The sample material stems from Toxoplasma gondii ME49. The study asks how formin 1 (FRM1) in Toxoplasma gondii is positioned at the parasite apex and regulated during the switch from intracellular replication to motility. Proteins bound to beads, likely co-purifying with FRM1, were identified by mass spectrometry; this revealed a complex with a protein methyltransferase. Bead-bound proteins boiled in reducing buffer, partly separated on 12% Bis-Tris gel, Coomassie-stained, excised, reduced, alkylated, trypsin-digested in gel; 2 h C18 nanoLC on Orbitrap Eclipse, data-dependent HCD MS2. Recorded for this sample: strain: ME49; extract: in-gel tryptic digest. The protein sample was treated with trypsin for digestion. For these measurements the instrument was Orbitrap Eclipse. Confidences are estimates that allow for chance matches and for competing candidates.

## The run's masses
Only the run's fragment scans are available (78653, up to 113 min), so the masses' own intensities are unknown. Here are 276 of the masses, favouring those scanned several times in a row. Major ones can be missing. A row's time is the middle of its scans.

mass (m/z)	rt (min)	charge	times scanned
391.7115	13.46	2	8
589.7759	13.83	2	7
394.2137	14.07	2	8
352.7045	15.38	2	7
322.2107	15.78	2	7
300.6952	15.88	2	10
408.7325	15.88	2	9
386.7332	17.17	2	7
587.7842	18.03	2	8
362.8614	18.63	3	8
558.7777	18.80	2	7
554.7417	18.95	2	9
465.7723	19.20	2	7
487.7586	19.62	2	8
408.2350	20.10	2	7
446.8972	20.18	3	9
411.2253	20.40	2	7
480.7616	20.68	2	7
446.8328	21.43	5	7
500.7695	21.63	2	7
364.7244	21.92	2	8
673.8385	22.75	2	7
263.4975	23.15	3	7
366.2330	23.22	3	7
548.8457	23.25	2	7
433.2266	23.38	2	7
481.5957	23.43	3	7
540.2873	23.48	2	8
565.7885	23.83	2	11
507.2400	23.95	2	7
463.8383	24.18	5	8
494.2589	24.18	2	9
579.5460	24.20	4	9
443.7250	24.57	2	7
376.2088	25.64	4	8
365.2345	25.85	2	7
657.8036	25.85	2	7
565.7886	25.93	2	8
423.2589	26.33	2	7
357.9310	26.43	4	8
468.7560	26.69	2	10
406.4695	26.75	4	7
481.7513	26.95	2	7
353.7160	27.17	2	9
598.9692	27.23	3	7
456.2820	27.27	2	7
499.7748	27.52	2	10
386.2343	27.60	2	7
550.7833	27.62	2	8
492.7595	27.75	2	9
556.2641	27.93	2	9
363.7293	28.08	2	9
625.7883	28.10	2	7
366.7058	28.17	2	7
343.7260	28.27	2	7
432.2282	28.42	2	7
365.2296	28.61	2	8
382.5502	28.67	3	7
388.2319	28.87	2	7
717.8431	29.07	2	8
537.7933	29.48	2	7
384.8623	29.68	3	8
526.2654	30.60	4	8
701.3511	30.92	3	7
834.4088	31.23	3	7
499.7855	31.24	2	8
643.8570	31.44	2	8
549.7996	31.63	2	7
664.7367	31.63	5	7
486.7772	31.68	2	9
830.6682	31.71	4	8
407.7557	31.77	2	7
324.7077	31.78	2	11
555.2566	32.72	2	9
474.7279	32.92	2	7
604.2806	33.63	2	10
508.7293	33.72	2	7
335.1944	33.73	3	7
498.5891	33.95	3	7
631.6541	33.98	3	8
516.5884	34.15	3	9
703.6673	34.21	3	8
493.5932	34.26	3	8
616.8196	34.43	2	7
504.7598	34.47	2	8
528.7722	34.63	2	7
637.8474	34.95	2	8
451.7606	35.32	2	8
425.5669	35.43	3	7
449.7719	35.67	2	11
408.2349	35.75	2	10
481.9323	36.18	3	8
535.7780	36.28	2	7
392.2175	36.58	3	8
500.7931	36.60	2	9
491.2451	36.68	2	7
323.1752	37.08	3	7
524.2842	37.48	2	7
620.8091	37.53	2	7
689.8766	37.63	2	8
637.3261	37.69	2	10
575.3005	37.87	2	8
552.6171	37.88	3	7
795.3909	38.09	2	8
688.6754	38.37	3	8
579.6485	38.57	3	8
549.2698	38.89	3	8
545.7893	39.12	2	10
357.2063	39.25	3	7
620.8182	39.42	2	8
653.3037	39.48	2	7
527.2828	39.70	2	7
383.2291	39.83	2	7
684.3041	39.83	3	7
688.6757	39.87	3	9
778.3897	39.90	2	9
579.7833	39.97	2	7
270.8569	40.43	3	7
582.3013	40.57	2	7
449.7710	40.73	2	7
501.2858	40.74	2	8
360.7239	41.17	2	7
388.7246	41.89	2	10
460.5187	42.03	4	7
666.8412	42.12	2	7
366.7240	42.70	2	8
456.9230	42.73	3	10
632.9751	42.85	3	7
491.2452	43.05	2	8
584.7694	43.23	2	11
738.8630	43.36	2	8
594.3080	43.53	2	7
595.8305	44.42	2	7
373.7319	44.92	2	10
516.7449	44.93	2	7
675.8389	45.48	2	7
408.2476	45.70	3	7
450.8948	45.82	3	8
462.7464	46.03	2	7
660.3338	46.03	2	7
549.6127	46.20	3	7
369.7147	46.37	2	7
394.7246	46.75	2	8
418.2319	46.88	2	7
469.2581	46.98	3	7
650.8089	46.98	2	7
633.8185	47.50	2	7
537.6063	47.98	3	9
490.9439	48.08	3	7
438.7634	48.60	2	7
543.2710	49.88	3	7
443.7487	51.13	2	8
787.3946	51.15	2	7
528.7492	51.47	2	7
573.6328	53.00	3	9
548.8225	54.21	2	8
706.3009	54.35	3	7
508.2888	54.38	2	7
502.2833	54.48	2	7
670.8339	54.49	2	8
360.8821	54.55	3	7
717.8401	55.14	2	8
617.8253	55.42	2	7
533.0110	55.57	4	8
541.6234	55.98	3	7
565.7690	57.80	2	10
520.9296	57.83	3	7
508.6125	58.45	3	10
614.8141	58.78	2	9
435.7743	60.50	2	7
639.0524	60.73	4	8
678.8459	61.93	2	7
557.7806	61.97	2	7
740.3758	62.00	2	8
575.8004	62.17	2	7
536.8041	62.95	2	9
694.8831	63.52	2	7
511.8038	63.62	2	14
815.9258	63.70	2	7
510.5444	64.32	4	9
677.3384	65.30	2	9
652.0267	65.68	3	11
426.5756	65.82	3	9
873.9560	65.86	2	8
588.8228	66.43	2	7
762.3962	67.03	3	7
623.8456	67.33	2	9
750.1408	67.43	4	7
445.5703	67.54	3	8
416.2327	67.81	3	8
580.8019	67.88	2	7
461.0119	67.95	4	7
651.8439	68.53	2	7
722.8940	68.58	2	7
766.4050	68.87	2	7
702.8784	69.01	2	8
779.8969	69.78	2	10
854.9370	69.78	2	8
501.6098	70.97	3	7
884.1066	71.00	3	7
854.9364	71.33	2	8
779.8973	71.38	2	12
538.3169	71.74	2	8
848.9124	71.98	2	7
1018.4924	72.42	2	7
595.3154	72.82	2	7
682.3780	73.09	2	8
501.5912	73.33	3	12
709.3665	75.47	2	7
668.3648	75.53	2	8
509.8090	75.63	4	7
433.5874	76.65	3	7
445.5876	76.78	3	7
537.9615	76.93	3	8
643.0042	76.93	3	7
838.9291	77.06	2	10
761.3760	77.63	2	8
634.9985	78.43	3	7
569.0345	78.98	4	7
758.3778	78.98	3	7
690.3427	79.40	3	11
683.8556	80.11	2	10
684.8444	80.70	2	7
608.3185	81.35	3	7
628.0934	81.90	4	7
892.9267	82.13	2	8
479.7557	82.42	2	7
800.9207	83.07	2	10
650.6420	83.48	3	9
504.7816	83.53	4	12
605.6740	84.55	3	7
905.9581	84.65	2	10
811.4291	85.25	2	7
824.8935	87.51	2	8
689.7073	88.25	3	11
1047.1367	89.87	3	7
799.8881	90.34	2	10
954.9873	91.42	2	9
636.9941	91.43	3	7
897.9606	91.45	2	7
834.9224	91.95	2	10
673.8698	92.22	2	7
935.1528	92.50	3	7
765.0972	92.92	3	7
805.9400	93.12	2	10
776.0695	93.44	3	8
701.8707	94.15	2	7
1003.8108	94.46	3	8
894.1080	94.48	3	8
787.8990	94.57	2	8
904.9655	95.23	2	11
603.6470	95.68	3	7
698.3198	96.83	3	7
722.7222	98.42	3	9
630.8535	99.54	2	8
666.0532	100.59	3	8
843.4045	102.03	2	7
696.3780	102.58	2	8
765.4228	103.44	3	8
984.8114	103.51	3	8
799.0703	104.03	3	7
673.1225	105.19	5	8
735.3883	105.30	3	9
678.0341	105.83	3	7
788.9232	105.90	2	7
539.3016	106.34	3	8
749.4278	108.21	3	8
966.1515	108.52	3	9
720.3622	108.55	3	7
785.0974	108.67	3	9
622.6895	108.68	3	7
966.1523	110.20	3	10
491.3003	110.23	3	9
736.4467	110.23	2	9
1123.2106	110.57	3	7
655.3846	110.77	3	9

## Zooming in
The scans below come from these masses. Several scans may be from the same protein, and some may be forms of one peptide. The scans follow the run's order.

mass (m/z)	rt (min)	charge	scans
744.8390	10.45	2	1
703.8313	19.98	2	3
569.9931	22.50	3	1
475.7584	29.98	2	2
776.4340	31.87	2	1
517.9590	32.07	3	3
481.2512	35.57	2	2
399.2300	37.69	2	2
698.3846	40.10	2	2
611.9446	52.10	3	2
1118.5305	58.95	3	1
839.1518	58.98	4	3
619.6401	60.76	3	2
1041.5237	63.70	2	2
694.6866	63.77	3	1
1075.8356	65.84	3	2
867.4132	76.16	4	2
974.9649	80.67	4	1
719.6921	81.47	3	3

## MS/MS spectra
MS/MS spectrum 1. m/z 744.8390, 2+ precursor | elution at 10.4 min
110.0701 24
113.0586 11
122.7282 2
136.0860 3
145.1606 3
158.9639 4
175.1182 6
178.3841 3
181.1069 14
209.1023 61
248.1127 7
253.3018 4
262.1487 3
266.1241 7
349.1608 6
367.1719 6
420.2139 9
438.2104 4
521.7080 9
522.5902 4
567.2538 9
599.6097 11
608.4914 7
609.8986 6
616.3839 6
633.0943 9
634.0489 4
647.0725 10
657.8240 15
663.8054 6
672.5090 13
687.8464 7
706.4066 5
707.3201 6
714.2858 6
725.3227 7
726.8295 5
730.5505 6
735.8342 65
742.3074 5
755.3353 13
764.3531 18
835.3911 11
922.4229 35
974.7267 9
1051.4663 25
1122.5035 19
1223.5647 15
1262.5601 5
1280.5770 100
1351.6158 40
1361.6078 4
Candidate peptides:
1) HAGTAESAGSAESASR (prob. 99%)
Assignments:
* 110.0701 = immonium H
* 175.1182 = y1
* 181.1069 = a2
* 209.1023 = b2
* 248.1127 = b3-H2O
* 262.1487 = y2
* 266.1241 = b3
* 349.1608 = b4-H2O
* 367.1719 = b4
* 420.2139 = y4
* 438.2104 = b5
* 567.2538 = b6
* 707.3201 = y7
* 725.3227 = b8
* 735.8342 = precursor-H2O²⁺
* 764.3531 = y8
* 835.3911 = y9
* 922.4229 = y10
* 1051.4663 = y11
* 1122.5035 = y12
* 1223.5647 = y13
* 1262.5601 = y14-H2O
* 1280.5770 = y14
* 1351.6158 = y15

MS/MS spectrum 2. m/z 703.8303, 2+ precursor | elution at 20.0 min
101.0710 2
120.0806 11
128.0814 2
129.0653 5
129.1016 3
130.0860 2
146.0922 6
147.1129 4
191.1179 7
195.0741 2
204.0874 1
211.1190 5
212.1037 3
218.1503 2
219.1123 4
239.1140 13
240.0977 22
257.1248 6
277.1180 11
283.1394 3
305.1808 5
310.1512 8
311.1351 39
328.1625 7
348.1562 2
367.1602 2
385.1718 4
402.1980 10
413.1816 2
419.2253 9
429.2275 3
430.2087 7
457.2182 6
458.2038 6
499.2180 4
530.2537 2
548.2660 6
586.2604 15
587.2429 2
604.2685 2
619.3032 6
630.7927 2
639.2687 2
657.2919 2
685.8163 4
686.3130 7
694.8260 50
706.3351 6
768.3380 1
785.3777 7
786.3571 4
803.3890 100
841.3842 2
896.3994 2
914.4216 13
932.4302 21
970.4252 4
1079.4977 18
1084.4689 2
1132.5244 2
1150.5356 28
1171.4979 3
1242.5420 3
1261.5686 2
Candidate peptides:
1) QQAFEPSAENSAK (prob. 99%)
Assignments:
* 101.0710 = a1
* 120.0806 = immonium F
* 129.1016 = y1-H2O
* 130.0860 = y1-NH3
* 147.1129 = y1
* 191.1179 = int(AF-CO)
* 218.1503 = y2
* 219.1123 = int(AF)
* 239.1140 = b2-H2O
* 240.0977 = b2-NH3
* 257.1248 = b2
* 277.1180 = int(FE)
* 305.1808 = y3
* 310.1512 = y6²⁺
* 311.1351 = b3-NH3
* 328.1625 = b3
* 348.1562 = int(AFE)
* 385.1718 = int(EPSA)
* 402.1980 = y8²⁺
* 419.2253 = y4
* 457.2182 = b4-H2O
* 458.2038 = b4-NH3
* 530.2537 = y5-H2O
* 548.2660 = y5
* 586.2604 = b5-H2O
* 587.2429 = b5-NH3
* 604.2685 = b5
* 619.3032 = y6
* 630.7927 = y12-H2O²⁺
* 694.8260 = precursor-H2O²⁺
* 706.3351 = y7
* 785.3777 = y8-H2O
* 786.3571 = y8-NH3
* 803.3890 = y8
* 841.3842 = b8-H2O
* 914.4216 = y9-H2O
* 932.4302 = y9
* 970.4252 = b9-H2O
* 1079.4977 = y10
* 1084.4689 = b10-H2O
* 1132.5244 = y11-H2O
* 1150.5356 = y11
* 1171.4979 = b11-H2O
* 1242.5420 = b12-H2O
* 1261.5686 = y12-NH3

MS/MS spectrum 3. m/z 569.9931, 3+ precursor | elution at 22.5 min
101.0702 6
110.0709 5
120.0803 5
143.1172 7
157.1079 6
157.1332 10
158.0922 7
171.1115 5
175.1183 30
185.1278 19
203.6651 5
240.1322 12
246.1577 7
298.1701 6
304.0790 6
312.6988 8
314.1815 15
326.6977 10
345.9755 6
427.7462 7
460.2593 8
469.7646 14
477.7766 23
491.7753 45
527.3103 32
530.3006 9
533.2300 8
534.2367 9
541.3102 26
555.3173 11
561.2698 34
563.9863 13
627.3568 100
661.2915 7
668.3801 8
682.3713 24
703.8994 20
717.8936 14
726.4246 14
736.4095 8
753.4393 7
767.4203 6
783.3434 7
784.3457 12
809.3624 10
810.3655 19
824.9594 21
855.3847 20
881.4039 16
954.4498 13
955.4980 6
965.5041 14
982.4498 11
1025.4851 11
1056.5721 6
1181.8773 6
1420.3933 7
Candidate peptides:
1) RRLPETTQVPGQAVR (prob. 99%)
Assignments:
* 101.0702 = immonium Q
* 143.1172 = int(AV-CO)
* 157.1079 = b2²⁺
* 158.0922 = y1-NH3
* 171.1115 = int(AV)
* 175.1183 = y1
* 314.1815 = y6²⁺
* 326.6977 = b5²⁺
* 427.7462 = b7²⁺
* 491.7753 = b8²⁺
* 530.3006 = y5
* 541.3102 = b9²⁺
* 563.9863 = precursor-H2O³⁺
* 627.3568 = y6
* 682.3713 = b12²⁺
* 717.8936 = b13²⁺
* 726.4246 = y7
* 736.4095 = b6-NH3
* 753.4393 = b6
* 767.4203 = b14²⁺
* 965.5041 = b8-NH3
* 1056.5721 = y10

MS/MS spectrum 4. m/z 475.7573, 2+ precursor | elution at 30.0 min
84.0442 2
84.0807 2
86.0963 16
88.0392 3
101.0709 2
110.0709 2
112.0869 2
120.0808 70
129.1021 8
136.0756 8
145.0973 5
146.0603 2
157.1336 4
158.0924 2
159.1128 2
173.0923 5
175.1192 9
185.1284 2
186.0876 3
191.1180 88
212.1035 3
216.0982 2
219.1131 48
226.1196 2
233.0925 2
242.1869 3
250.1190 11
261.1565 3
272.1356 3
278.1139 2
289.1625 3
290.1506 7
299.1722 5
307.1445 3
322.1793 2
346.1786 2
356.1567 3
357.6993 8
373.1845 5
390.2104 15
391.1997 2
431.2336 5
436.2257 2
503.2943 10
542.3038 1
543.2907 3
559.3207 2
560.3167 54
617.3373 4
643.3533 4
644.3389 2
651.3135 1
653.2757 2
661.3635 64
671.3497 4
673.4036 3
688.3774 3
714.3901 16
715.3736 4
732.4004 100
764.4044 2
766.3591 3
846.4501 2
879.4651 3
Candidate peptides:
1) AFATGLTNR (prob. 99%)
Assignments:
* 86.0963 = immonium L/I
* 112.0869 = immonium R-NH3
* 120.0808 = immonium F
* 145.0973 = int(AT-CO)
* 158.0924 = y1-NH3
* 173.0923 = int(AT)
* 175.1192 = y1
* 191.1180 = a2
* 216.0982 = int(TN)
* 219.1131 = b2
* 289.1625 = y2
* 290.1506 = b3
* 322.1793 = y6-H2O²⁺
* 357.6993 = y7-H2O²⁺
* 373.1845 = b4-H2O
* 390.2104 = y3
* 391.1997 = b4
* 431.2336 = y8-H2O²⁺
* 503.2943 = y4
* 542.3038 = y5-H2O
* 543.2907 = b6-H2O
* 560.3167 = y5
* 643.3533 = y6-H2O
* 644.3389 = b7-H2O
* 661.3635 = y6
* 714.3901 = y7-H2O
* 715.3736 = y7-NH3
* 732.4004 = y7
* 879.4651 = y8

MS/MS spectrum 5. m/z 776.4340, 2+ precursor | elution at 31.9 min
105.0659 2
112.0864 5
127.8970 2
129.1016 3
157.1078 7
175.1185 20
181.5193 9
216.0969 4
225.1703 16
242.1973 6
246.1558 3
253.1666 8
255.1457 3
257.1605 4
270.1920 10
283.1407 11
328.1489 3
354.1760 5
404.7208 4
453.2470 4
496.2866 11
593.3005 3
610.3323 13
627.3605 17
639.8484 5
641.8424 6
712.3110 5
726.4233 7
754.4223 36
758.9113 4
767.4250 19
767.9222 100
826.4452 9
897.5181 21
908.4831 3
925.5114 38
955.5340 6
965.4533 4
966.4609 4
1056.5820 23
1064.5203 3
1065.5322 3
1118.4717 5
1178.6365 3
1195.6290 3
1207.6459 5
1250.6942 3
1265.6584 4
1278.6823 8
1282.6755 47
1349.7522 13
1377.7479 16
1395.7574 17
Against scan 3, this peptide measures about 156.10 Da lighter. Recurring here: scan 3's y1, y6, y7 and y10. Moved by the same mass, divided by the ion's charge: scan 3's b13²⁺ to 639.8484 (b12²⁺ here).
Candidate peptides:
1) RLPETTQVPGQAVR (prob. 99%)
Assignments:
* 112.0864 = immonium R-NH3
* 157.1078 = y1-H2O
* 175.1185 = y1
* 242.1973 = a2
* 253.1666 = b2-NH3
* 257.1605 = y2-NH3
* 270.1920 = b2
* 283.1407 = int(PGQ)
* 328.1489 = int(PET)
* 354.1760 = int(PGQA)
* 404.7208 = b7-H2O²⁺
* 453.2470 = int(PGQAV)
* 496.2866 = b4
* 610.3323 = y6-NH3
* 627.3605 = y6
* 639.8484 = b12²⁺
* 641.8424 = y12²⁺
* 726.4233 = y7
* 767.4250 = precursor-H2O²⁺
* 767.9222 = precursor-NH3²⁺
* 826.4452 = b7
* 897.5181 = a8
* 908.4831 = b8-NH3
* 925.5114 = b8
* 955.5340 = y9
* 1056.5820 = y10
* 1207.6459 = b11
* 1250.6942 = a12
* 1265.6584 = y12-NH3
* 1278.6823 = b12
* 1282.6755 = y12
* 1349.7522 = a13
* 1377.7479 = b13
* 1395.7574 = y13

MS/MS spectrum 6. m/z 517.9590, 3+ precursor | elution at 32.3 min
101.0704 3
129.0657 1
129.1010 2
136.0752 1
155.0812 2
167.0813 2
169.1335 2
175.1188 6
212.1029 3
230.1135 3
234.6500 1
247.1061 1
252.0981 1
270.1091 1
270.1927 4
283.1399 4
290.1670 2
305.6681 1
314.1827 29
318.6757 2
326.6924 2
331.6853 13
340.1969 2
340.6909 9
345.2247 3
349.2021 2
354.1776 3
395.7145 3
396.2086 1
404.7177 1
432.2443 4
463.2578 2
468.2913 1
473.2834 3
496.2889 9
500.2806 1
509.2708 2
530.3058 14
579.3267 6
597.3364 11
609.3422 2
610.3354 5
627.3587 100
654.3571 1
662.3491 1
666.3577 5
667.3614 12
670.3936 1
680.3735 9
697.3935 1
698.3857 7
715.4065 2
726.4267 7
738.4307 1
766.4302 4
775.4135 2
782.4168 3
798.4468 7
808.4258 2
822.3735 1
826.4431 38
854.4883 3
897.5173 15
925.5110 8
The same neutral mass as scan 5, in a different charge state and at about the same time. The peaks in common include that scan's b2, b4, b7, b8, y1, y6 and y7.
Candidate peptides:
1) RLPETTQVPGQAVR (prob. 99%)
Assignments:
* 101.0704 = immonium Q
* 155.0812 = int(PG)
* 175.1188 = y1
* 212.1029 = int(TQ-H2O)
* 230.1135 = int(TQ)
* 270.1927 = b2
* 283.1399 = int(PGQ)
* 290.1670 = b5-H2O²⁺
* 305.6681 = y6-NH3²⁺
* 314.1827 = y6²⁺
* 340.6909 = b6-H2O²⁺
* 345.2247 = y3
* 354.1776 = int(PGQA)
* 404.7177 = b7-H2O²⁺
* 463.2578 = b8²⁺
* 468.2913 = a4
* 473.2834 = y4
* 496.2889 = b4
* 530.3058 = y5
* 579.3267 = b5-H2O
* 597.3364 = b5
* 610.3354 = y6-NH3
* 627.3587 = y6
* 670.3936 = a6
* 680.3735 = b6-H2O
* 698.3857 = b6
* 726.4267 = y7
* 798.4468 = a7
* 808.4258 = b7-H2O
* 826.4431 = b7
* 854.4883 = y8
* 897.5173 = a8
* 925.5110 = b8

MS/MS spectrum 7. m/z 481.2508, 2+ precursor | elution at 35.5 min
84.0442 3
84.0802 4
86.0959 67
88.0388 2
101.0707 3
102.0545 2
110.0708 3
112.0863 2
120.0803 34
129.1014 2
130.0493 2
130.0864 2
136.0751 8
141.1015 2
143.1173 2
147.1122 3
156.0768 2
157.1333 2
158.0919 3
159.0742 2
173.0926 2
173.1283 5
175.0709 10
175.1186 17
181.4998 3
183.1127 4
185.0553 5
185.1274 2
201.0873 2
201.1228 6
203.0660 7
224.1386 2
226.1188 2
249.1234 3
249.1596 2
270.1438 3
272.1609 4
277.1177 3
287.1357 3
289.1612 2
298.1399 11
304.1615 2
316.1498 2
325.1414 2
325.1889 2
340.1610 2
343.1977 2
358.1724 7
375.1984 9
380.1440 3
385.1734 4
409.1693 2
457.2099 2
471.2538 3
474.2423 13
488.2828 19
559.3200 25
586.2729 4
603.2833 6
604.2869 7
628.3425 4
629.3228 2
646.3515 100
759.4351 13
Candidate peptides:
1) DSISAIAER (prob. 99%)
Assignments:
* 84.0442 = immonium E-H2O
* 86.0959 = immonium L/I
* 88.0388 = a1
* 102.0545 = immonium E
* 112.0863 = immonium R-NH3
* 157.1333 = int(AI-CO)
* 158.0919 = y1-NH3
* 173.0926 = int(AE-CO)
* 173.1283 = int(SI-CO)
* 175.0709 = a2
* 175.1186 = y1
* 183.1127 = int(SI-H2O)
* 185.0553 = b2-H2O
* 185.1274 = int(AI)
* 201.0873 = int(AE)
* 201.1228 = int(SI)
* 203.0660 = b2
* 272.1609 = int(ISA)
* 287.1357 = y2-NH3
* 298.1399 = b3-H2O
* 304.1615 = y2
* 316.1498 = b3
* 343.1977 = int(SAIA)
* 358.1724 = y3-NH3
* 375.1984 = y3
* 385.1734 = b4-H2O
* 471.2538 = y4-NH3
* 488.2828 = y4
* 559.3200 = y5
* 628.3425 = y6-H2O
* 629.3228 = y6-NH3
* 646.3515 = y6
* 759.4351 = y7

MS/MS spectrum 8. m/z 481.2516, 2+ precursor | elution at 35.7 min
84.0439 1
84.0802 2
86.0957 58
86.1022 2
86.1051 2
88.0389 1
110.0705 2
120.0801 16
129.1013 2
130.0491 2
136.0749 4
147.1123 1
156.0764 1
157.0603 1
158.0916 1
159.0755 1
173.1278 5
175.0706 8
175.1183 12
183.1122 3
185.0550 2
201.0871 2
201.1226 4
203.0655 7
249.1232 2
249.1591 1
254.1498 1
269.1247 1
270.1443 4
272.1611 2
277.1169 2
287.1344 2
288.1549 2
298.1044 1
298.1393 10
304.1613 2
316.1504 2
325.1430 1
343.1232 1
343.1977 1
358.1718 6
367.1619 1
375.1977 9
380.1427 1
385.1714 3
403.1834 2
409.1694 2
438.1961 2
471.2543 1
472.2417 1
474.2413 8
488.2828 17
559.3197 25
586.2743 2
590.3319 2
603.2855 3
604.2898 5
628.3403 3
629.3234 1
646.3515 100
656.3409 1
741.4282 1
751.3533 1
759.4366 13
The same precursor as scan 7 and at about the same time. Shared peaks include that scan's b3, y1, y2, y3, y4, y5, y6 and y7.
Candidate peptides:
1) DSISAIAER (prob. 99%)
Assignments:
* 84.0439 = immonium E-H2O
* 86.0957 = immonium L/I
* 88.0389 = a1
* 158.0916 = y1-NH3
* 159.0755 = int(SA)
* 173.1278 = int(SI-CO)
* 175.0706 = a2
* 175.1183 = y1
* 183.1122 = int(SI-H2O)
* 185.0550 = b2-H2O
* 201.0871 = int(AE)
* 201.1226 = int(SI)
* 203.0655 = b2
* 254.1498 = int(ISA-H2O)
* 272.1611 = int(ISA)
* 287.1344 = y2-NH3
* 288.1549 = a3
* 298.1393 = b3-H2O
* 304.1613 = y2
* 316.1504 = b3
* 343.1977 = int(SAIA)
* 358.1718 = y3-NH3
* 375.1977 = y3
* 385.1714 = b4-H2O
* 403.1834 = b4
* 471.2543 = y4-NH3
* 472.2417 = precursor-H2O²⁺
* 488.2828 = y4
* 559.3197 = y5
* 628.3403 = y6-H2O
* 629.3234 = y6-NH3
* 646.3515 = y6
* 741.4282 = y7-H2O
* 759.4366 = y7

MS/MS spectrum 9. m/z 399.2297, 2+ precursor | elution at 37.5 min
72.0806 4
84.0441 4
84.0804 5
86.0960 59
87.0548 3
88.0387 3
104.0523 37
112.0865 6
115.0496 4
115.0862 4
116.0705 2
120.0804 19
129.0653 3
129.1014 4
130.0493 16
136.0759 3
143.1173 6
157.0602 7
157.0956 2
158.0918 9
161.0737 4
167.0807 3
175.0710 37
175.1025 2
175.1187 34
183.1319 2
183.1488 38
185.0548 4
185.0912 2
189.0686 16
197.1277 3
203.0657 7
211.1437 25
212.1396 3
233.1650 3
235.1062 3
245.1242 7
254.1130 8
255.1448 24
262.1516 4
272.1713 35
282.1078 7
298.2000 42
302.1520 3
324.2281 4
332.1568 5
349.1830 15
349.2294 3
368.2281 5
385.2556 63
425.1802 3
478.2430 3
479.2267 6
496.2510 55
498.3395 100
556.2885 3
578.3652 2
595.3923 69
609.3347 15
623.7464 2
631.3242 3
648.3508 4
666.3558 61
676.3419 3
Candidate peptides:
1) DSPLLPR (prob. 99%)
Assignments:
* 86.0960 = immonium L/I
* 88.0387 = a1
* 112.0865 = immonium R-NH3
* 157.0956 = int(SP-CO)
* 158.0918 = y1-NH3
* 167.0807 = int(SP-H2O)
* 175.0710 = a2
* 175.1187 = y1
* 183.1488 = int(PL-CO)
* 185.0548 = b2-H2O
* 185.0912 = int(SP)
* 203.0657 = b2
* 211.1437 = int(PL)
* 255.1448 = y2-NH3
* 272.1713 = y2
* 282.1078 = b3-H2O
* 298.2000 = y5²⁺
* 324.2281 = int(PLL)
* 368.2281 = y3-NH3
* 385.2556 = y3
* 498.3395 = y4
* 578.3652 = y5-NH3
* 595.3923 = y5

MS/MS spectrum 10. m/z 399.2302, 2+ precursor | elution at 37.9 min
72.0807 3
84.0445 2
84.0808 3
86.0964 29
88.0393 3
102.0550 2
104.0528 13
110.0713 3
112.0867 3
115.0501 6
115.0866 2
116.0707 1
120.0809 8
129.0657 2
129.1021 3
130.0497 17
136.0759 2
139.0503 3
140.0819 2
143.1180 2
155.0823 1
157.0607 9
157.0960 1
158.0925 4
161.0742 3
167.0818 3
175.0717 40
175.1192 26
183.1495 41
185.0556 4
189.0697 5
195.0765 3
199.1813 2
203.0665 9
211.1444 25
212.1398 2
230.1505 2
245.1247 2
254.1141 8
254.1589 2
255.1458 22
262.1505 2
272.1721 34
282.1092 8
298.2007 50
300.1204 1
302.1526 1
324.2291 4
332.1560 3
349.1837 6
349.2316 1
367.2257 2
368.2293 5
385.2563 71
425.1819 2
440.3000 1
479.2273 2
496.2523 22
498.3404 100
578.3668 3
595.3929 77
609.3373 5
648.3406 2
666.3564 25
Same precursor as scan 9 and at about the same time. The peaks in common include scan 9's b2, y1, y2, y3, y4, y5 and y5²⁺.
Candidate peptides:
1) DSPLLPR (prob. 99%)
Assignments:
* 86.0964 = immonium L/I
* 88.0393 = a1
* 112.0867 = immonium R-NH3
* 158.0925 = y1-NH3
* 175.0717 = a2
* 175.1192 = y1
* 183.1495 = int(PL-CO)
* 185.0556 = b2-H2O
* 203.0665 = b2
* 211.1444 = int(PL)
* 255.1458 = y2-NH3
* 272.1721 = y2
* 282.1092 = b3-H2O
* 298.2007 = y5²⁺
* 300.1204 = b3
* 324.2291 = int(PLL)
* 368.2293 = y3-NH3
* 385.2563 = y3
* 498.3404 = y4
* 578.3668 = y5-NH3
* 595.3929 = y5

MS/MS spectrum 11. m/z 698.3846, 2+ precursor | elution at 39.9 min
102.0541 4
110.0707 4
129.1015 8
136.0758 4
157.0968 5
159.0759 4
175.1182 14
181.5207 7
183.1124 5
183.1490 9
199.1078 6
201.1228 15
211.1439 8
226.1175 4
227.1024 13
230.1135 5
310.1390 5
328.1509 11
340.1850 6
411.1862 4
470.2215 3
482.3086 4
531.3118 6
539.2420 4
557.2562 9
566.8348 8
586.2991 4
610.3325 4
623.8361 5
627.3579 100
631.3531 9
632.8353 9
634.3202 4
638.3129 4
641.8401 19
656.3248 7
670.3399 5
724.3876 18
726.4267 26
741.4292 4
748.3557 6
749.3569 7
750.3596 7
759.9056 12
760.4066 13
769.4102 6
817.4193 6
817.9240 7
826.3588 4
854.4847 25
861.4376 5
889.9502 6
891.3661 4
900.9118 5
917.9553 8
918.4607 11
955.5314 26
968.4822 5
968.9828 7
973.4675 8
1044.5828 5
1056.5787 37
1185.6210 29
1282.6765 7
Relative to scan 5, this peptide measures about 156.10 Da lighter. Shared peaks include that scan's y1, y6, y7, y9, y10, y12 and y12²⁺. Moved by the same mass: that scan's b4 to 340.1850 (b3 here), b7 to 670.3399 (b6 here), b8 to 769.4102 (b7 here).
Candidate peptides:
1) LPETTQVPGQAVR (prob. 99%)
Assignments:
* 102.0541 = immonium E
* 175.1182 = y1
* 183.1490 = a2
* 199.1078 = int(PE-CO)
* 211.1439 = b2
* 227.1024 = int(PE)
* 230.1135 = int(TQ)
* 310.1390 = int(PET-H2O)
* 328.1509 = int(PET)
* 340.1850 = b3
* 557.2562 = int(PETTQ)
* 610.3325 = y6-NH3
* 627.3579 = y6
* 632.8353 = y12-H2O²⁺
* 641.8401 = y12²⁺
* 656.3248 = int(PETTQV)
* 670.3399 = b6
* 726.4267 = y7
* 769.4102 = b7
* 854.4847 = y8
* 955.5314 = y9
* 1056.5787 = y10
* 1185.6210 = y11
* 1282.6765 = y12

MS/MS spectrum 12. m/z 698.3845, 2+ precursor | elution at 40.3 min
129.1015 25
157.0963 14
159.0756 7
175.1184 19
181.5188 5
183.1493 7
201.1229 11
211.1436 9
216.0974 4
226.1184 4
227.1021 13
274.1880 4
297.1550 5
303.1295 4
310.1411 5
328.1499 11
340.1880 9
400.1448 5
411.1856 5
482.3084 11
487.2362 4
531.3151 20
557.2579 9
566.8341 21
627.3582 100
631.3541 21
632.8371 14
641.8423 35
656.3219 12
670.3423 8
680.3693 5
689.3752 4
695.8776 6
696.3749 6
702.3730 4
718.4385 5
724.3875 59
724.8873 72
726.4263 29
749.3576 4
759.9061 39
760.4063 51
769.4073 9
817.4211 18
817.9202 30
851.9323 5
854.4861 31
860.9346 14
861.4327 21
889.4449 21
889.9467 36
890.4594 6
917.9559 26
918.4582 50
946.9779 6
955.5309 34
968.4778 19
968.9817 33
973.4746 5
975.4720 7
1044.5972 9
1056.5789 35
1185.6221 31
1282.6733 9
Same precursor as scan 11 and at about the same time. Recurring here: scan 11's y6, y7, y8, y9, y10, y11, y12 and y12²⁺.
Candidate peptides:
1) LPETTQVPGQAVR (prob. 99%)
Assignments:
* 175.1184 = y1
* 183.1493 = a2
* 211.1436 = b2
* 274.1880 = y2
* 310.1411 = int(PET-H2O)
* 328.1499 = int(PET)
* 340.1880 = b3
* 557.2579 = int(PETTQ)
* 627.3582 = y6
* 632.8371 = y12-H2O²⁺
* 641.8423 = y12²⁺
* 656.3219 = int(PETTQV)
* 670.3423 = b6
* 689.3752 = precursor-H2O²⁺
* 726.4263 = y7
* 769.4073 = b7
* 854.4861 = y8
* 955.5309 = y9
* 1056.5789 = y10
* 1185.6221 = y11
* 1282.6733 = y12

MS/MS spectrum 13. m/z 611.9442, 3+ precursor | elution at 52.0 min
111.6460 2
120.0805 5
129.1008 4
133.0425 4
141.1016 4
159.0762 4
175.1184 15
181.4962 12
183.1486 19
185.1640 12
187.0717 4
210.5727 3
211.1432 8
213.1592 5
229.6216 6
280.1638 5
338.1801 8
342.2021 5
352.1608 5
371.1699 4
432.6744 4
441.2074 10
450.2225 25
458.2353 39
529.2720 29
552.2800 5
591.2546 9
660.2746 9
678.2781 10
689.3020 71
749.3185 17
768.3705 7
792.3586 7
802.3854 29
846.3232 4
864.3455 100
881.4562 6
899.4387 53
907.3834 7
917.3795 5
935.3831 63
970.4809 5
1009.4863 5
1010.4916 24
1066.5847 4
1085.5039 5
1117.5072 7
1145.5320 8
Candidate peptides:
1) DRDGFSADAPLC(cam)APADR (prob. 99%)
Assignments:
* 120.0805 = immonium F
* 133.0425 = immonium C(cam)
* 159.0762 = int(SA)
* 175.1184 = y1
* 183.1486 = int(PL-CO)
* 187.0717 = int(AD)
* 211.1432 = int(PL)
* 229.6216 = y4²⁺
* 432.6744 = b8²⁺
* 441.2074 = y4-NH3
* 450.2225 = y8²⁺
* 458.2353 = y4
* 529.2720 = y5
* 591.2546 = b5
* 660.2746 = b6-H2O
* 678.2781 = b6
* 689.3020 = y6
* 749.3185 = b7
* 802.3854 = y7
* 864.3455 = b8
* 899.4387 = y8
* 907.3834 = a9
* 917.3795 = b9-H2O
* 935.3831 = b9
* 970.4809 = y9
* 1085.5039 = y10

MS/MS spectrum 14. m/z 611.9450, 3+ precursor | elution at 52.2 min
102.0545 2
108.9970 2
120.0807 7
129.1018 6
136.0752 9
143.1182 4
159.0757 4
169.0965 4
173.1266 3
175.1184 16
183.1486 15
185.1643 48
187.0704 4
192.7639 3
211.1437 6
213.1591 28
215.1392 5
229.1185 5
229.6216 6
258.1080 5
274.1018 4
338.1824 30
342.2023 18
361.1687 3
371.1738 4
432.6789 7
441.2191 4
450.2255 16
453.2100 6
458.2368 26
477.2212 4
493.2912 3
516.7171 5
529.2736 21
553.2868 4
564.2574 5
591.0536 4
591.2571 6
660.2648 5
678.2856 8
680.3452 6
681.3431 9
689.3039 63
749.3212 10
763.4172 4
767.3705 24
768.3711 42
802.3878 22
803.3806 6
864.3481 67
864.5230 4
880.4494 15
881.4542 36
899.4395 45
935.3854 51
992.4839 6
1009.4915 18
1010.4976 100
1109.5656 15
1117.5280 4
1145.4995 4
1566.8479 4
Same precursor as scan 13 and at about the same time. Shared peaks include that scan's y1, y4, y4²⁺, y5, y6, y7, y8 and y8²⁺.
Candidate peptides:
1) DRDGFSADAPLC(cam)APADR (prob. 99%)
Assignments:
* 120.0807 = immonium F
* 159.0757 = int(SA)
* 169.0965 = int(AP)
* 175.1184 = y1
* 183.1486 = int(PL-CO)
* 187.0704 = int(AD)
* 211.1437 = int(PL)
* 229.6216 = y4²⁺
* 258.1080 = int(ADA)
* 274.1018 = int(SAD)
* 371.1738 = int(PLC(cam))
* 432.6789 = b8²⁺
* 441.2191 = y8-H2O²⁺
* 450.2255 = y8²⁺
* 458.2368 = y4
* 516.7171 = b10²⁺
* 529.2736 = y5
* 564.2574 = b11-H2O²⁺
* 591.2571 = b5
* 678.2856 = b6
* 689.3039 = y6
* 749.3212 = b7
* 802.3878 = y7
* 864.3481 = b8
* 899.4395 = y8
* 935.3854 = b9
Probably mixed in: IVEISQVDYR/2 at m/z 611.33, with b2 213.1591, y2 338.1824, b3 342.2023, y3 453.2100, y6 767.3705, y7 880.4494, y8 1009.4915

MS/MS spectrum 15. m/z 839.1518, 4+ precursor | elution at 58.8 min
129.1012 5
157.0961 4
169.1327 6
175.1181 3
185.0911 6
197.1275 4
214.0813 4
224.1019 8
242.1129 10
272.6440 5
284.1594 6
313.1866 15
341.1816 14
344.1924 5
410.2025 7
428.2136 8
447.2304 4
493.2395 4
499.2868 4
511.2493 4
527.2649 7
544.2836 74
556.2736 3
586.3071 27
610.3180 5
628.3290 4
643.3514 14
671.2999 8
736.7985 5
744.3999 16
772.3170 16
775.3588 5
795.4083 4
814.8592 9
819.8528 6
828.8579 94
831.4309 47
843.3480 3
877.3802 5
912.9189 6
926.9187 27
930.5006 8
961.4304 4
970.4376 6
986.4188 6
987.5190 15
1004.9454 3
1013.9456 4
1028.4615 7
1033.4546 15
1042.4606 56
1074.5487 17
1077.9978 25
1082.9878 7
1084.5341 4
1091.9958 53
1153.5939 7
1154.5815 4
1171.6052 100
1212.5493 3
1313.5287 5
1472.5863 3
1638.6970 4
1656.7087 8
Candidate peptides:
1) KGSAPDDGDNDREDALPVSSGVPSGVSTVPTGGGR (prob. 99%)
Assignments:
* 129.1012 = int(GV-CO)
* 157.0961 = int(GV)
* 169.1327 = int(PV-CO)
* 175.1181 = y1
* 185.0911 = int(PS)
* 197.1275 = int(PV)
* 224.1019 = int(PSG-H2O)
* 242.1129 = int(PSG)
* 272.6440 = y6²⁺
* 284.1594 = int(PVS)
* 341.1816 = int(SGVP)
* 344.1924 = b4
* 428.2136 = int(PVSSG)
* 447.2304 = y5
* 544.2836 = y6
* 556.2736 = b6
* 586.3071 = y13²⁺
* 643.3514 = y7
* 671.2999 = b7
* 736.7985 = b14²⁺
* 744.3999 = y8
* 772.3170 = b15²⁺
* 819.8528 = b16-H2O²⁺
* 828.8579 = b16²⁺
* 831.4309 = y9
* 843.3480 = b9
* 877.3802 = b17²⁺
* 926.9187 = b18²⁺
* 930.5006 = y10
* 961.4304 = b19-H2O²⁺
* 970.4376 = b19²⁺
* 987.5190 = y11
* 1004.9454 = b20-H2O²⁺
* 1013.9456 = b20²⁺
* 1033.4546 = b21-H2O²⁺
* 1042.4606 = b21²⁺
* 1074.5487 = y12
* 1082.9878 = b22-H2O²⁺
* 1091.9958 = b22²⁺
* 1153.5939 = y13-H2O
* 1154.5815 = y13-NH3
* 1171.6052 = y13
* 1212.5493 = b25²⁺
* 1472.5863 = b14
* 1638.6970 = b16-H2O
* 1656.7087 = b16

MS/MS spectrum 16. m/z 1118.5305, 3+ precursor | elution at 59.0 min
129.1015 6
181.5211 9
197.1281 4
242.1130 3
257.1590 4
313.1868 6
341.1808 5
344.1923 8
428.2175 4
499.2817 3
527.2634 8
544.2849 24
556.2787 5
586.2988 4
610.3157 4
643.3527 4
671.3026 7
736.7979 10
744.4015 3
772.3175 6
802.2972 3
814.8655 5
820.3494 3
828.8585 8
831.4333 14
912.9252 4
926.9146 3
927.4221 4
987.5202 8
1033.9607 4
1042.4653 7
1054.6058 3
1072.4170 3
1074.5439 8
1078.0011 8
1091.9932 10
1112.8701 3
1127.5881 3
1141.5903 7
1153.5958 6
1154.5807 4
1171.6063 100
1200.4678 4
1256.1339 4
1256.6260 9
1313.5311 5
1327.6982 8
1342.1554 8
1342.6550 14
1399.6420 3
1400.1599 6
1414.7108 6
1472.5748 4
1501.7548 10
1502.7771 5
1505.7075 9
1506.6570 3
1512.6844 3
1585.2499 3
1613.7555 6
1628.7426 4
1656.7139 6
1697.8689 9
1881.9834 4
The same neutral mass as scan 15, at another charge and at about the same time. The peaks in common include scan 15's y6, y7, y8, y9, y11, y12, y13 and y13²⁺.
Candidate peptides:
1) KGSAPDDGDNDREDALPVSSGVPSGVSTVPTGGGR (prob. 99%)
Assignments:
* 197.1281 = int(PV)
* 242.1130 = int(PSG)
* 341.1808 = int(SGVP)
* 344.1923 = b4
* 428.2175 = int(PVSSG)
* 527.2634 = y6-NH3
* 544.2849 = y6
* 556.2787 = b6
* 586.2988 = y13²⁺
* 643.3527 = y7
* 671.3026 = b7
* 736.7979 = b14²⁺
* 744.4015 = y8
* 772.3175 = b15²⁺
* 820.3494 = b16-NH3²⁺
* 828.8585 = b16²⁺
* 831.4333 = y9
* 926.9146 = b18²⁺
* 927.4221 = b18²⁺+i
* 987.5202 = y11
* 1033.9607 = b21-NH3²⁺
* 1042.4653 = b21²⁺
* 1072.4170 = b11
* 1074.5439 = y12
* 1091.9932 = b22²⁺
* 1112.8701 = precursor-NH3³⁺
* 1141.5903 = y24²⁺
* 1153.5958 = y13-H2O
* 1154.5807 = y13-NH3
* 1171.6063 = y13
* 1256.1339 = y26²⁺
* 1256.6260 = y26²⁺+i
* 1327.6982 = y15
* 1342.1554 = y28²⁺
* 1342.6550 = y28²⁺+i
* 1399.6420 = y29²⁺
* 1414.7108 = y16
* 1472.5748 = b14
* 1501.7548 = y17
* 1505.7075 = y31²⁺
* 1656.7139 = b16
* 1697.8689 = y19
* 1881.9834 = y21

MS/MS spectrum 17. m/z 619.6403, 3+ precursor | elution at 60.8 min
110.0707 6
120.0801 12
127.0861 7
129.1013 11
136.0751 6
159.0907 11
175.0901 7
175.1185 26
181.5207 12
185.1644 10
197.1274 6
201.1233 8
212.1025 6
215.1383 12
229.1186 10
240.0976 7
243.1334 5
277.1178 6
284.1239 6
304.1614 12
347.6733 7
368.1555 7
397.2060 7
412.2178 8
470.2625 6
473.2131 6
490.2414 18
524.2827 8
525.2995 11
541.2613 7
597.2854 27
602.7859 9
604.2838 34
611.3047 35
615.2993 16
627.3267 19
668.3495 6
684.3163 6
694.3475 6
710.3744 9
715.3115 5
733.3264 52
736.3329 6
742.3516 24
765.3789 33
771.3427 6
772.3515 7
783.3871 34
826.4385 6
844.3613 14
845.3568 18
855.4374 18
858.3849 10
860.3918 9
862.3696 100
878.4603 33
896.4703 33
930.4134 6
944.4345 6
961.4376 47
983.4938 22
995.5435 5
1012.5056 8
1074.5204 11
Candidate peptides:
1) ELEKDPALVEENWER (prob. 99%)
Assignments:
* 159.0907 = immonium W
* 175.1185 = y1
* 201.1233 = int(VE-CO)
* 215.1383 = a2
* 229.1186 = int(VE)
* 243.1334 = b2
* 284.1239 = int(DPA)
* 304.1614 = y2
* 347.6733 = b6-H2O²⁺
* 397.2060 = int(DPAL)
* 412.2178 = int(KDPA)
* 473.2131 = y3-NH3
* 490.2414 = y3
* 597.2854 = b5-H2O
* 604.2838 = y4
* 615.2993 = b5
* 694.3475 = b6-H2O
* 715.3115 = y5-H2O
* 733.3264 = y5
* 765.3789 = b7-H2O
* 783.3871 = b7
* 844.3613 = y6-H2O
* 862.3696 = y6
* 878.4603 = b8-H2O
* 896.4703 = b8
* 961.4376 = y7
* 995.5435 = b9
* 1074.5204 = y8
Probably mixed in: QQQLDSAFFR/2 at m/z 620.31, with y5 627.3267, y6 742.3516, y7 855.4374, y8 983.4938

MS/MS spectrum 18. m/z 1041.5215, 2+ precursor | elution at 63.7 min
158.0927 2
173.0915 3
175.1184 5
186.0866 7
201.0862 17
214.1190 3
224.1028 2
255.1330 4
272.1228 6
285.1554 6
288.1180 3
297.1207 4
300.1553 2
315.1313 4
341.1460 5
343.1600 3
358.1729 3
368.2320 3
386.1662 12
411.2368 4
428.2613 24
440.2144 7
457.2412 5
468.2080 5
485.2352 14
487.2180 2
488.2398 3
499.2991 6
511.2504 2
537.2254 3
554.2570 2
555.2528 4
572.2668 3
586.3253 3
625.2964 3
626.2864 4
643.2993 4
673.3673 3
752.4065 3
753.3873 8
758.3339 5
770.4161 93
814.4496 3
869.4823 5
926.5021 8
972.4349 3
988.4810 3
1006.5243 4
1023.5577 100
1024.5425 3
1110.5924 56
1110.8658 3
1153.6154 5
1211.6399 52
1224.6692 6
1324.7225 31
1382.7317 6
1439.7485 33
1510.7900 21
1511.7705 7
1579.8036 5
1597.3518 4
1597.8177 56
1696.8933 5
Candidate peptides:
1) AEANVSADLTSPGVPSSAPVGR (prob. 90%)
Assignments:
* 158.0927 = y1-NH3
* 173.0915 = a2
* 175.1184 = y1
* 186.0866 = int(AN)
* 201.0862 = b2
* 214.1190 = int(NV)
* 272.1228 = b3
* 285.1554 = int(ANV)
* 297.1207 = int(EAN-H2O)
* 300.1553 = int(ADL)
* 315.1313 = int(EAN)
* 343.1600 = int(TSPG)
* 358.1729 = a4
* 386.1662 = b4
* 411.2368 = y4-NH3
* 428.2613 = y4
* 440.2144 = int(PSSAP)
* 457.2412 = a5
* 468.2080 = b5-NH3
* 485.2352 = b5
* 499.2991 = y5
* 554.2570 = b6-H2O
* 572.2668 = b6
* 586.3253 = y6
* 625.2964 = b7-H2O
* 626.2864 = b7-NH3
* 643.2993 = b7
* 673.3673 = y7
* 752.4065 = y8-H2O
* 753.3873 = y8-NH3
* 758.3339 = b8
* 770.4161 = y8
* 869.4823 = y9
* 926.5021 = y10
* 1006.5243 = y11-NH3
* 1023.5577 = y11
* 1110.5924 = y12
* 1211.6399 = y13
* 1324.7225 = y14
* 1439.7485 = y15
* 1510.7900 = y16
* 1579.8036 = y17-H2O
* 1597.8177 = y17
* 1696.8933 = y18

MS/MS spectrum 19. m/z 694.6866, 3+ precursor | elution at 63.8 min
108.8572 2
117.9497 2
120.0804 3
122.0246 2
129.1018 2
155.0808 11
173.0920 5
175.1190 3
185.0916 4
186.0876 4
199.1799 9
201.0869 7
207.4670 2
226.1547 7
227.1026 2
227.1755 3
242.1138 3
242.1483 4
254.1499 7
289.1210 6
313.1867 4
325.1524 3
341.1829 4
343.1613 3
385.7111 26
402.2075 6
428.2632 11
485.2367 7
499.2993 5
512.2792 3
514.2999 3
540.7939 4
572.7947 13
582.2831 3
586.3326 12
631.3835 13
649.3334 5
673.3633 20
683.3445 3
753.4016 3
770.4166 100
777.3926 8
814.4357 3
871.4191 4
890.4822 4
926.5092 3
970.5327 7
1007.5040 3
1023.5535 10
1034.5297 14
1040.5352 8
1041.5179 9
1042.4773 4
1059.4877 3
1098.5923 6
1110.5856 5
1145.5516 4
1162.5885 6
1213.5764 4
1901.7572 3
Same neutral mass as scan 18, at another charge and at about the same time. Shared peaks include scan 18's y4, y5, y6, y7, y8, y10, y11 and y12.
Candidate peptides:
1) AEANVSADLTSPGVPSSAPVGR (prob. 99%)
Assignments:
* 155.0808 = int(PG)
* 173.0920 = a2
* 175.1190 = y1
* 185.0916 = int(SP)
* 186.0876 = int(AN)
* 201.0869 = b2
* 242.1138 = int(SPG)
* 254.1499 = int(PGV)
* 341.1829 = int(SPGV)
* 343.1613 = int(TSPG)
* 385.7111 = y8²⁺
* 428.2632 = y4
* 485.2367 = b5
* 499.2993 = y5
* 512.2792 = y11²⁺
* 586.3326 = y6
* 673.3633 = y7
* 753.4016 = y8-NH3
* 770.4166 = y8
* 871.4191 = b9
* 926.5092 = y10
* 1023.5535 = y11
* 1042.4773 = b11-NH3
* 1059.4877 = b11
* 1110.5856 = y12
* 1213.5764 = b13
Probably mixed in: LIQGSLQDVM(ox)IR/2 at m/z 694.88, with b2 227.1755, y5 649.3334, y6 777.3926, y7 890.4822, y9 1034.5297, y10 1162.5885

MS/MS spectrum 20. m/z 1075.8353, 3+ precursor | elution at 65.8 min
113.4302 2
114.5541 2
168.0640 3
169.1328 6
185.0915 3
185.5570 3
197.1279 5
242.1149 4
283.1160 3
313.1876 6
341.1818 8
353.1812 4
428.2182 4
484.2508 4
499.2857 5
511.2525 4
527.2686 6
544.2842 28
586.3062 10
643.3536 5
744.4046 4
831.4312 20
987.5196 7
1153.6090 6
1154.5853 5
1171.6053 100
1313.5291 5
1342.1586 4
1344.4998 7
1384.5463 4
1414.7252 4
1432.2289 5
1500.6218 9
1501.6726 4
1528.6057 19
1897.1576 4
Against scan 16, this peptide measures about 128.09 Da lighter. Recurring here: that scan's y7, y8, y9, y11, y13, y13²⁺, y16 and y28²⁺. Moved by the same mass: that scan's b14 to 1344.4998 (b13 here), b16 to 1528.6057 (b15 here).
Candidate peptides:
1) GSAPDDGDNDREDALPVSSGVPSGVSTVPTGGGR (prob. 90%)
Assignments:
* 169.1328 = int(PV-CO)
* 185.0915 = int(PS)
* 197.1279 = int(PV)
* 242.1149 = int(PSG)
* 341.1818 = int(SGVP)
* 544.2842 = y6
* 586.3062 = y13²⁺
* 643.3536 = y7
* 744.4046 = y8
* 831.4312 = y9
* 987.5196 = y11
* 1154.5853 = y13-NH3
* 1171.6053 = y13
* 1342.1586 = y28²⁺
* 1344.4998 = b13
* 1414.7252 = y16
* 1500.6218 = a15
* 1528.6057 = b15

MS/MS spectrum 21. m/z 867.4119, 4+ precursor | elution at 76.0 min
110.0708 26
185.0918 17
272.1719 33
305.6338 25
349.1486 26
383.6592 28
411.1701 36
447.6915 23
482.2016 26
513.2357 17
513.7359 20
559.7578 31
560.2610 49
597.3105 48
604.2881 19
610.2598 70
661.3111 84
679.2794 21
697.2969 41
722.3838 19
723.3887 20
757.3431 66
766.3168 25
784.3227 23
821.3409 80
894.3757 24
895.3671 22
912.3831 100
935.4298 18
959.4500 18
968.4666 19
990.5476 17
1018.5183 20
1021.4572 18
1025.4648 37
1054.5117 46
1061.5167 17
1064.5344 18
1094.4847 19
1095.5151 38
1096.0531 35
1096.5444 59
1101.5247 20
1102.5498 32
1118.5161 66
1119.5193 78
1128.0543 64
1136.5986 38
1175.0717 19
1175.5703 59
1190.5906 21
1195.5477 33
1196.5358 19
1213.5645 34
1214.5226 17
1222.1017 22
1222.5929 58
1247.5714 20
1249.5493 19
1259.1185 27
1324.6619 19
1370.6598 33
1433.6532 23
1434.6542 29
Candidate peptides:
1) HGSEAQSSQLSTPSSLLSHVSVEPSLC(cam)GGQM(ox)PR (prob. 99%)
Assignments:
* 110.0708 = immonium H
* 185.0918 = int(PS)
* 272.1719 = y2
* 305.6338 = b6²⁺
* 349.1486 = b7²⁺
* 383.6592 = b8-H2O²⁺
* 447.6915 = b9-H2O²⁺
* 482.2016 = b5
* 513.2357 = b10²⁺
* 513.7359 = b10²⁺+i
* 559.7578 = y10²⁺
* 597.3105 = y6-CH4SO
* 604.2881 = y5
* 610.2598 = b6
* 661.3111 = y6
* 679.2794 = b7-H2O
* 697.2969 = b7
* 757.3431 = y7-CH4SO
* 766.3168 = b8-H2O
* 784.3227 = b8
* 821.3409 = y7
* 894.3757 = b9-H2O
* 912.3831 = b9
* 959.4500 = b19-NH3²⁺
* 1021.4572 = y9
* 1025.4648 = b10
* 1054.5117 = y10-CH4SO
* 1094.4847 = b11-H2O
* 1118.5161 = y10
* 1119.5193 = y10+i
* 1175.0717 = b23²⁺
* 1195.5477 = b12-H2O
* 1433.6532 = y13
* 1434.6542 = y13+i

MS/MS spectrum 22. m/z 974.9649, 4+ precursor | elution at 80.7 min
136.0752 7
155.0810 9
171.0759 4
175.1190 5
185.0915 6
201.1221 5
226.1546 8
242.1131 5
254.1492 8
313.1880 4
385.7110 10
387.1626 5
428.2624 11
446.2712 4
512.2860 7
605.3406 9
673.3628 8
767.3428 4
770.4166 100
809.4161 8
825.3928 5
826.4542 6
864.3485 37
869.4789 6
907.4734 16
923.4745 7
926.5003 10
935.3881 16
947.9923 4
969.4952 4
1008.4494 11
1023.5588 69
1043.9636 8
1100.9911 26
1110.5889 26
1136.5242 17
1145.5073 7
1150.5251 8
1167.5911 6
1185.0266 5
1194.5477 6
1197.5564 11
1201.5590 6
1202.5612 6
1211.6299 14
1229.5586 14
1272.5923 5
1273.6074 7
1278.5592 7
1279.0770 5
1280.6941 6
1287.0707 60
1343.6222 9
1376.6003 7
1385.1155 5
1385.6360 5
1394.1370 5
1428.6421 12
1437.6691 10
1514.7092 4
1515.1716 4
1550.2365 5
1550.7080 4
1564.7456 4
Compared with scan 19, the neutral mass is about 1814.79 Da heavier. The peaks in common include that scan's y4, y7, y8, y8²⁺, y10, y11, y11²⁺ and y12.
Candidate peptides:
1) DRDGFSADAPLC(cam)APADRAEANVSADLTSPGVPSSAPVGR (prob. 99%)
Assignments:
* 155.0810 = int(PG)
* 175.1190 = y1
* 185.0915 = int(SP)
* 242.1131 = int(SPG)
* 254.1492 = int(PGV)
* 385.7110 = y8²⁺
* 387.1626 = b3
* 428.2624 = y4
* 512.2860 = y11²⁺
* 673.3628 = y7
* 767.3428 = b22³⁺
* 770.4166 = y8
* 864.3485 = b8
* 869.4789 = y9
* 926.5003 = y10
* 935.3881 = b9
* 1008.4494 = b19²⁺
* 1023.5588 = y11
* 1043.9636 = b20²⁺
* 1100.9911 = b21²⁺
* 1110.5889 = y12
* 1145.5073 = b11
* 1150.5251 = b22²⁺
* 1185.0266 = b23-H2O²⁺
* 1211.6299 = y13
* 1229.5586 = b24²⁺
* 1278.5592 = b25-NH3²⁺
* 1287.0707 = b25²⁺
* 1343.6222 = b26²⁺
* 1376.6003 = b13
* 1385.1155 = b27-H2O²⁺
* 1385.6360 = b27-NH3²⁺
* 1394.1370 = b27²⁺
* 1428.6421 = b28-H2O²⁺
* 1437.6691 = b28²⁺
* 1514.7092 = b30²⁺

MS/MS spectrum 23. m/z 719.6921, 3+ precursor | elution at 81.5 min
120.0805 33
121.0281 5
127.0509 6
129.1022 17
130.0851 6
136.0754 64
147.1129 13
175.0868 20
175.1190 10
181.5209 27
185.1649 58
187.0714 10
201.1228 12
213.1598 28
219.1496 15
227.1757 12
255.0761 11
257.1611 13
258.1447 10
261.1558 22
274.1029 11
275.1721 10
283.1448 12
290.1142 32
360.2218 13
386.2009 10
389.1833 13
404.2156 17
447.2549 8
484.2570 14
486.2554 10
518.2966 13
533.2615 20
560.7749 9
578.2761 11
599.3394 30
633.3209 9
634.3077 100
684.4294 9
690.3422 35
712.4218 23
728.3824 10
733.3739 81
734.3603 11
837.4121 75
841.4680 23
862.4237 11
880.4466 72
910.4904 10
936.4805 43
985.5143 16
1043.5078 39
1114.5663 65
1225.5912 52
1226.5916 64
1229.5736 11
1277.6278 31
Candidate peptides:
1) KEDLLLESGEYFVTEEQK (prob. 99%)
Assignments:
* 120.0805 = immonium F
* 129.1022 = y1-H2O
* 130.0851 = y1-NH3
* 136.0754 = immonium Y
* 147.1129 = y1
* 187.0714 = int(GE)
* 201.1228 = int(VT)
* 227.1757 = int(LL)
* 257.1611 = y2-H2O
* 258.1447 = b2
* 274.1029 = int(ESG)
* 275.1721 = y2
* 386.2009 = y3-H2O
* 404.2156 = y3
* 484.2570 = b9-H2O²⁺
* 486.2554 = b4
* 533.2615 = y4
* 599.3394 = b5
* 634.3077 = y5
* 684.4294 = a6
* 712.4218 = b6
* 733.3739 = y6
* 841.4680 = b7
* 862.4237 = y7-H2O
* 880.4466 = y7
* 910.4904 = b8-H2O
* 985.5143 = b9
* 1043.5078 = y8
* 1114.5663 = b10
* 1229.5736 = y10
* 1277.6278 = b11

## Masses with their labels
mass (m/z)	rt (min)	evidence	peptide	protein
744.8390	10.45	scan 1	HAGTAESAGSAESASR	KRR1 small subunit processome component (A0A125YI24)
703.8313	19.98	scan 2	QQAFEPSAENSAK	KRR1 small subunit processome component (A0A125YI24)
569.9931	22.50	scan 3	RRLPETTQVPGQAVR	Helicase associated domain (Ha2) protein (A0A125YMN8)
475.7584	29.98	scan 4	AFATGLTNR	Helicase associated domain (Ha2) protein (A0A125YMN8)
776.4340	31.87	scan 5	RLPETTQVPGQAVR	Helicase associated domain (Ha2) protein (A0A125YMN8)
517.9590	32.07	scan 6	RLPETTQVPGQAVR	Helicase associated domain (Ha2) protein (A0A125YMN8)
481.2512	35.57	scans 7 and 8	DSISAIAER	KRR1 small subunit processome component (A0A125YI24)
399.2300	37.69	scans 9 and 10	DSPLLPR	Helicase associated domain (Ha2) protein (A0A125YMN8)
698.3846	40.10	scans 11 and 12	LPETTQVPGQAVR	Helicase associated domain (Ha2) protein (A0A125YMN8)
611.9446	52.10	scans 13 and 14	DRDGFSADAPLC(cam)APADR	Helicase associated domain (Ha2) protein (A0A125YMN8)
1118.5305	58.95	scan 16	KGSAPDDGDNDREDALPVSSGVPSGVSTVPTGGGR	Helicase associated domain (Ha2) protein (A0A125YMN8)
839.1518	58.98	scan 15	KGSAPDDGDNDREDALPVSSGVPSGVSTVPTGGGR	Helicase associated domain (Ha2) protein (A0A125YMN8)
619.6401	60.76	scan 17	ELEKDPALVEENWER	KRR1 small subunit processome component (A0A125YI24)
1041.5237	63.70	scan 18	AEANVSADLTSPGVPSSAPVGR	Helicase associated domain (Ha2) protein (A0A125YMN8)
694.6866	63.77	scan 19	AEANVSADLTSPGVPSSAPVGR	Helicase associated domain (Ha2) protein (A0A125YMN8)
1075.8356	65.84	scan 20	GSAPDDGDNDREDALPVSSGVPSGVSTVPTGGGR	Helicase associated domain (Ha2) protein (A0A125YMN8)
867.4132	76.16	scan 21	HGSEAQSSQLSTPSSLLSHVSVEPSLC(cam)GGQM(ox)PR	Helicase associated domain (Ha2) protein (A0A125YMN8)
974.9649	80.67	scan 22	DRDGFSADAPLC(cam)APADRAEANVSADLTSPGVPSSAPVGR	Helicase associated domain (Ha2) protein (A0A125YMN8)
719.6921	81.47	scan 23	KEDLLLESGEYFVTEEQK	KRR1 small subunit processome component (A0A125YI24)

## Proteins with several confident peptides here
- Scans 1, 2, 7, 8, 17 and 23: 5 peptides of KRR1 small subunit processome component (TGME49_262070, A0A125YI24). These scans cover residues 245-259, 294-311, 335-347 and 350-374 of its 394 residues.
- Scans 3, 4, 5, 6, 9, 10, 11, 12, 13, 14, 15, 16, 18, 19, 20, 21 and 22: 11 peptides of Helicase associated domain (Ha2) protein (TGME49_318440, A0A125YMN8). These scans cover residues 24-62, 80-86, 96-130, 140-148 and 166-213 of its 2234 residues.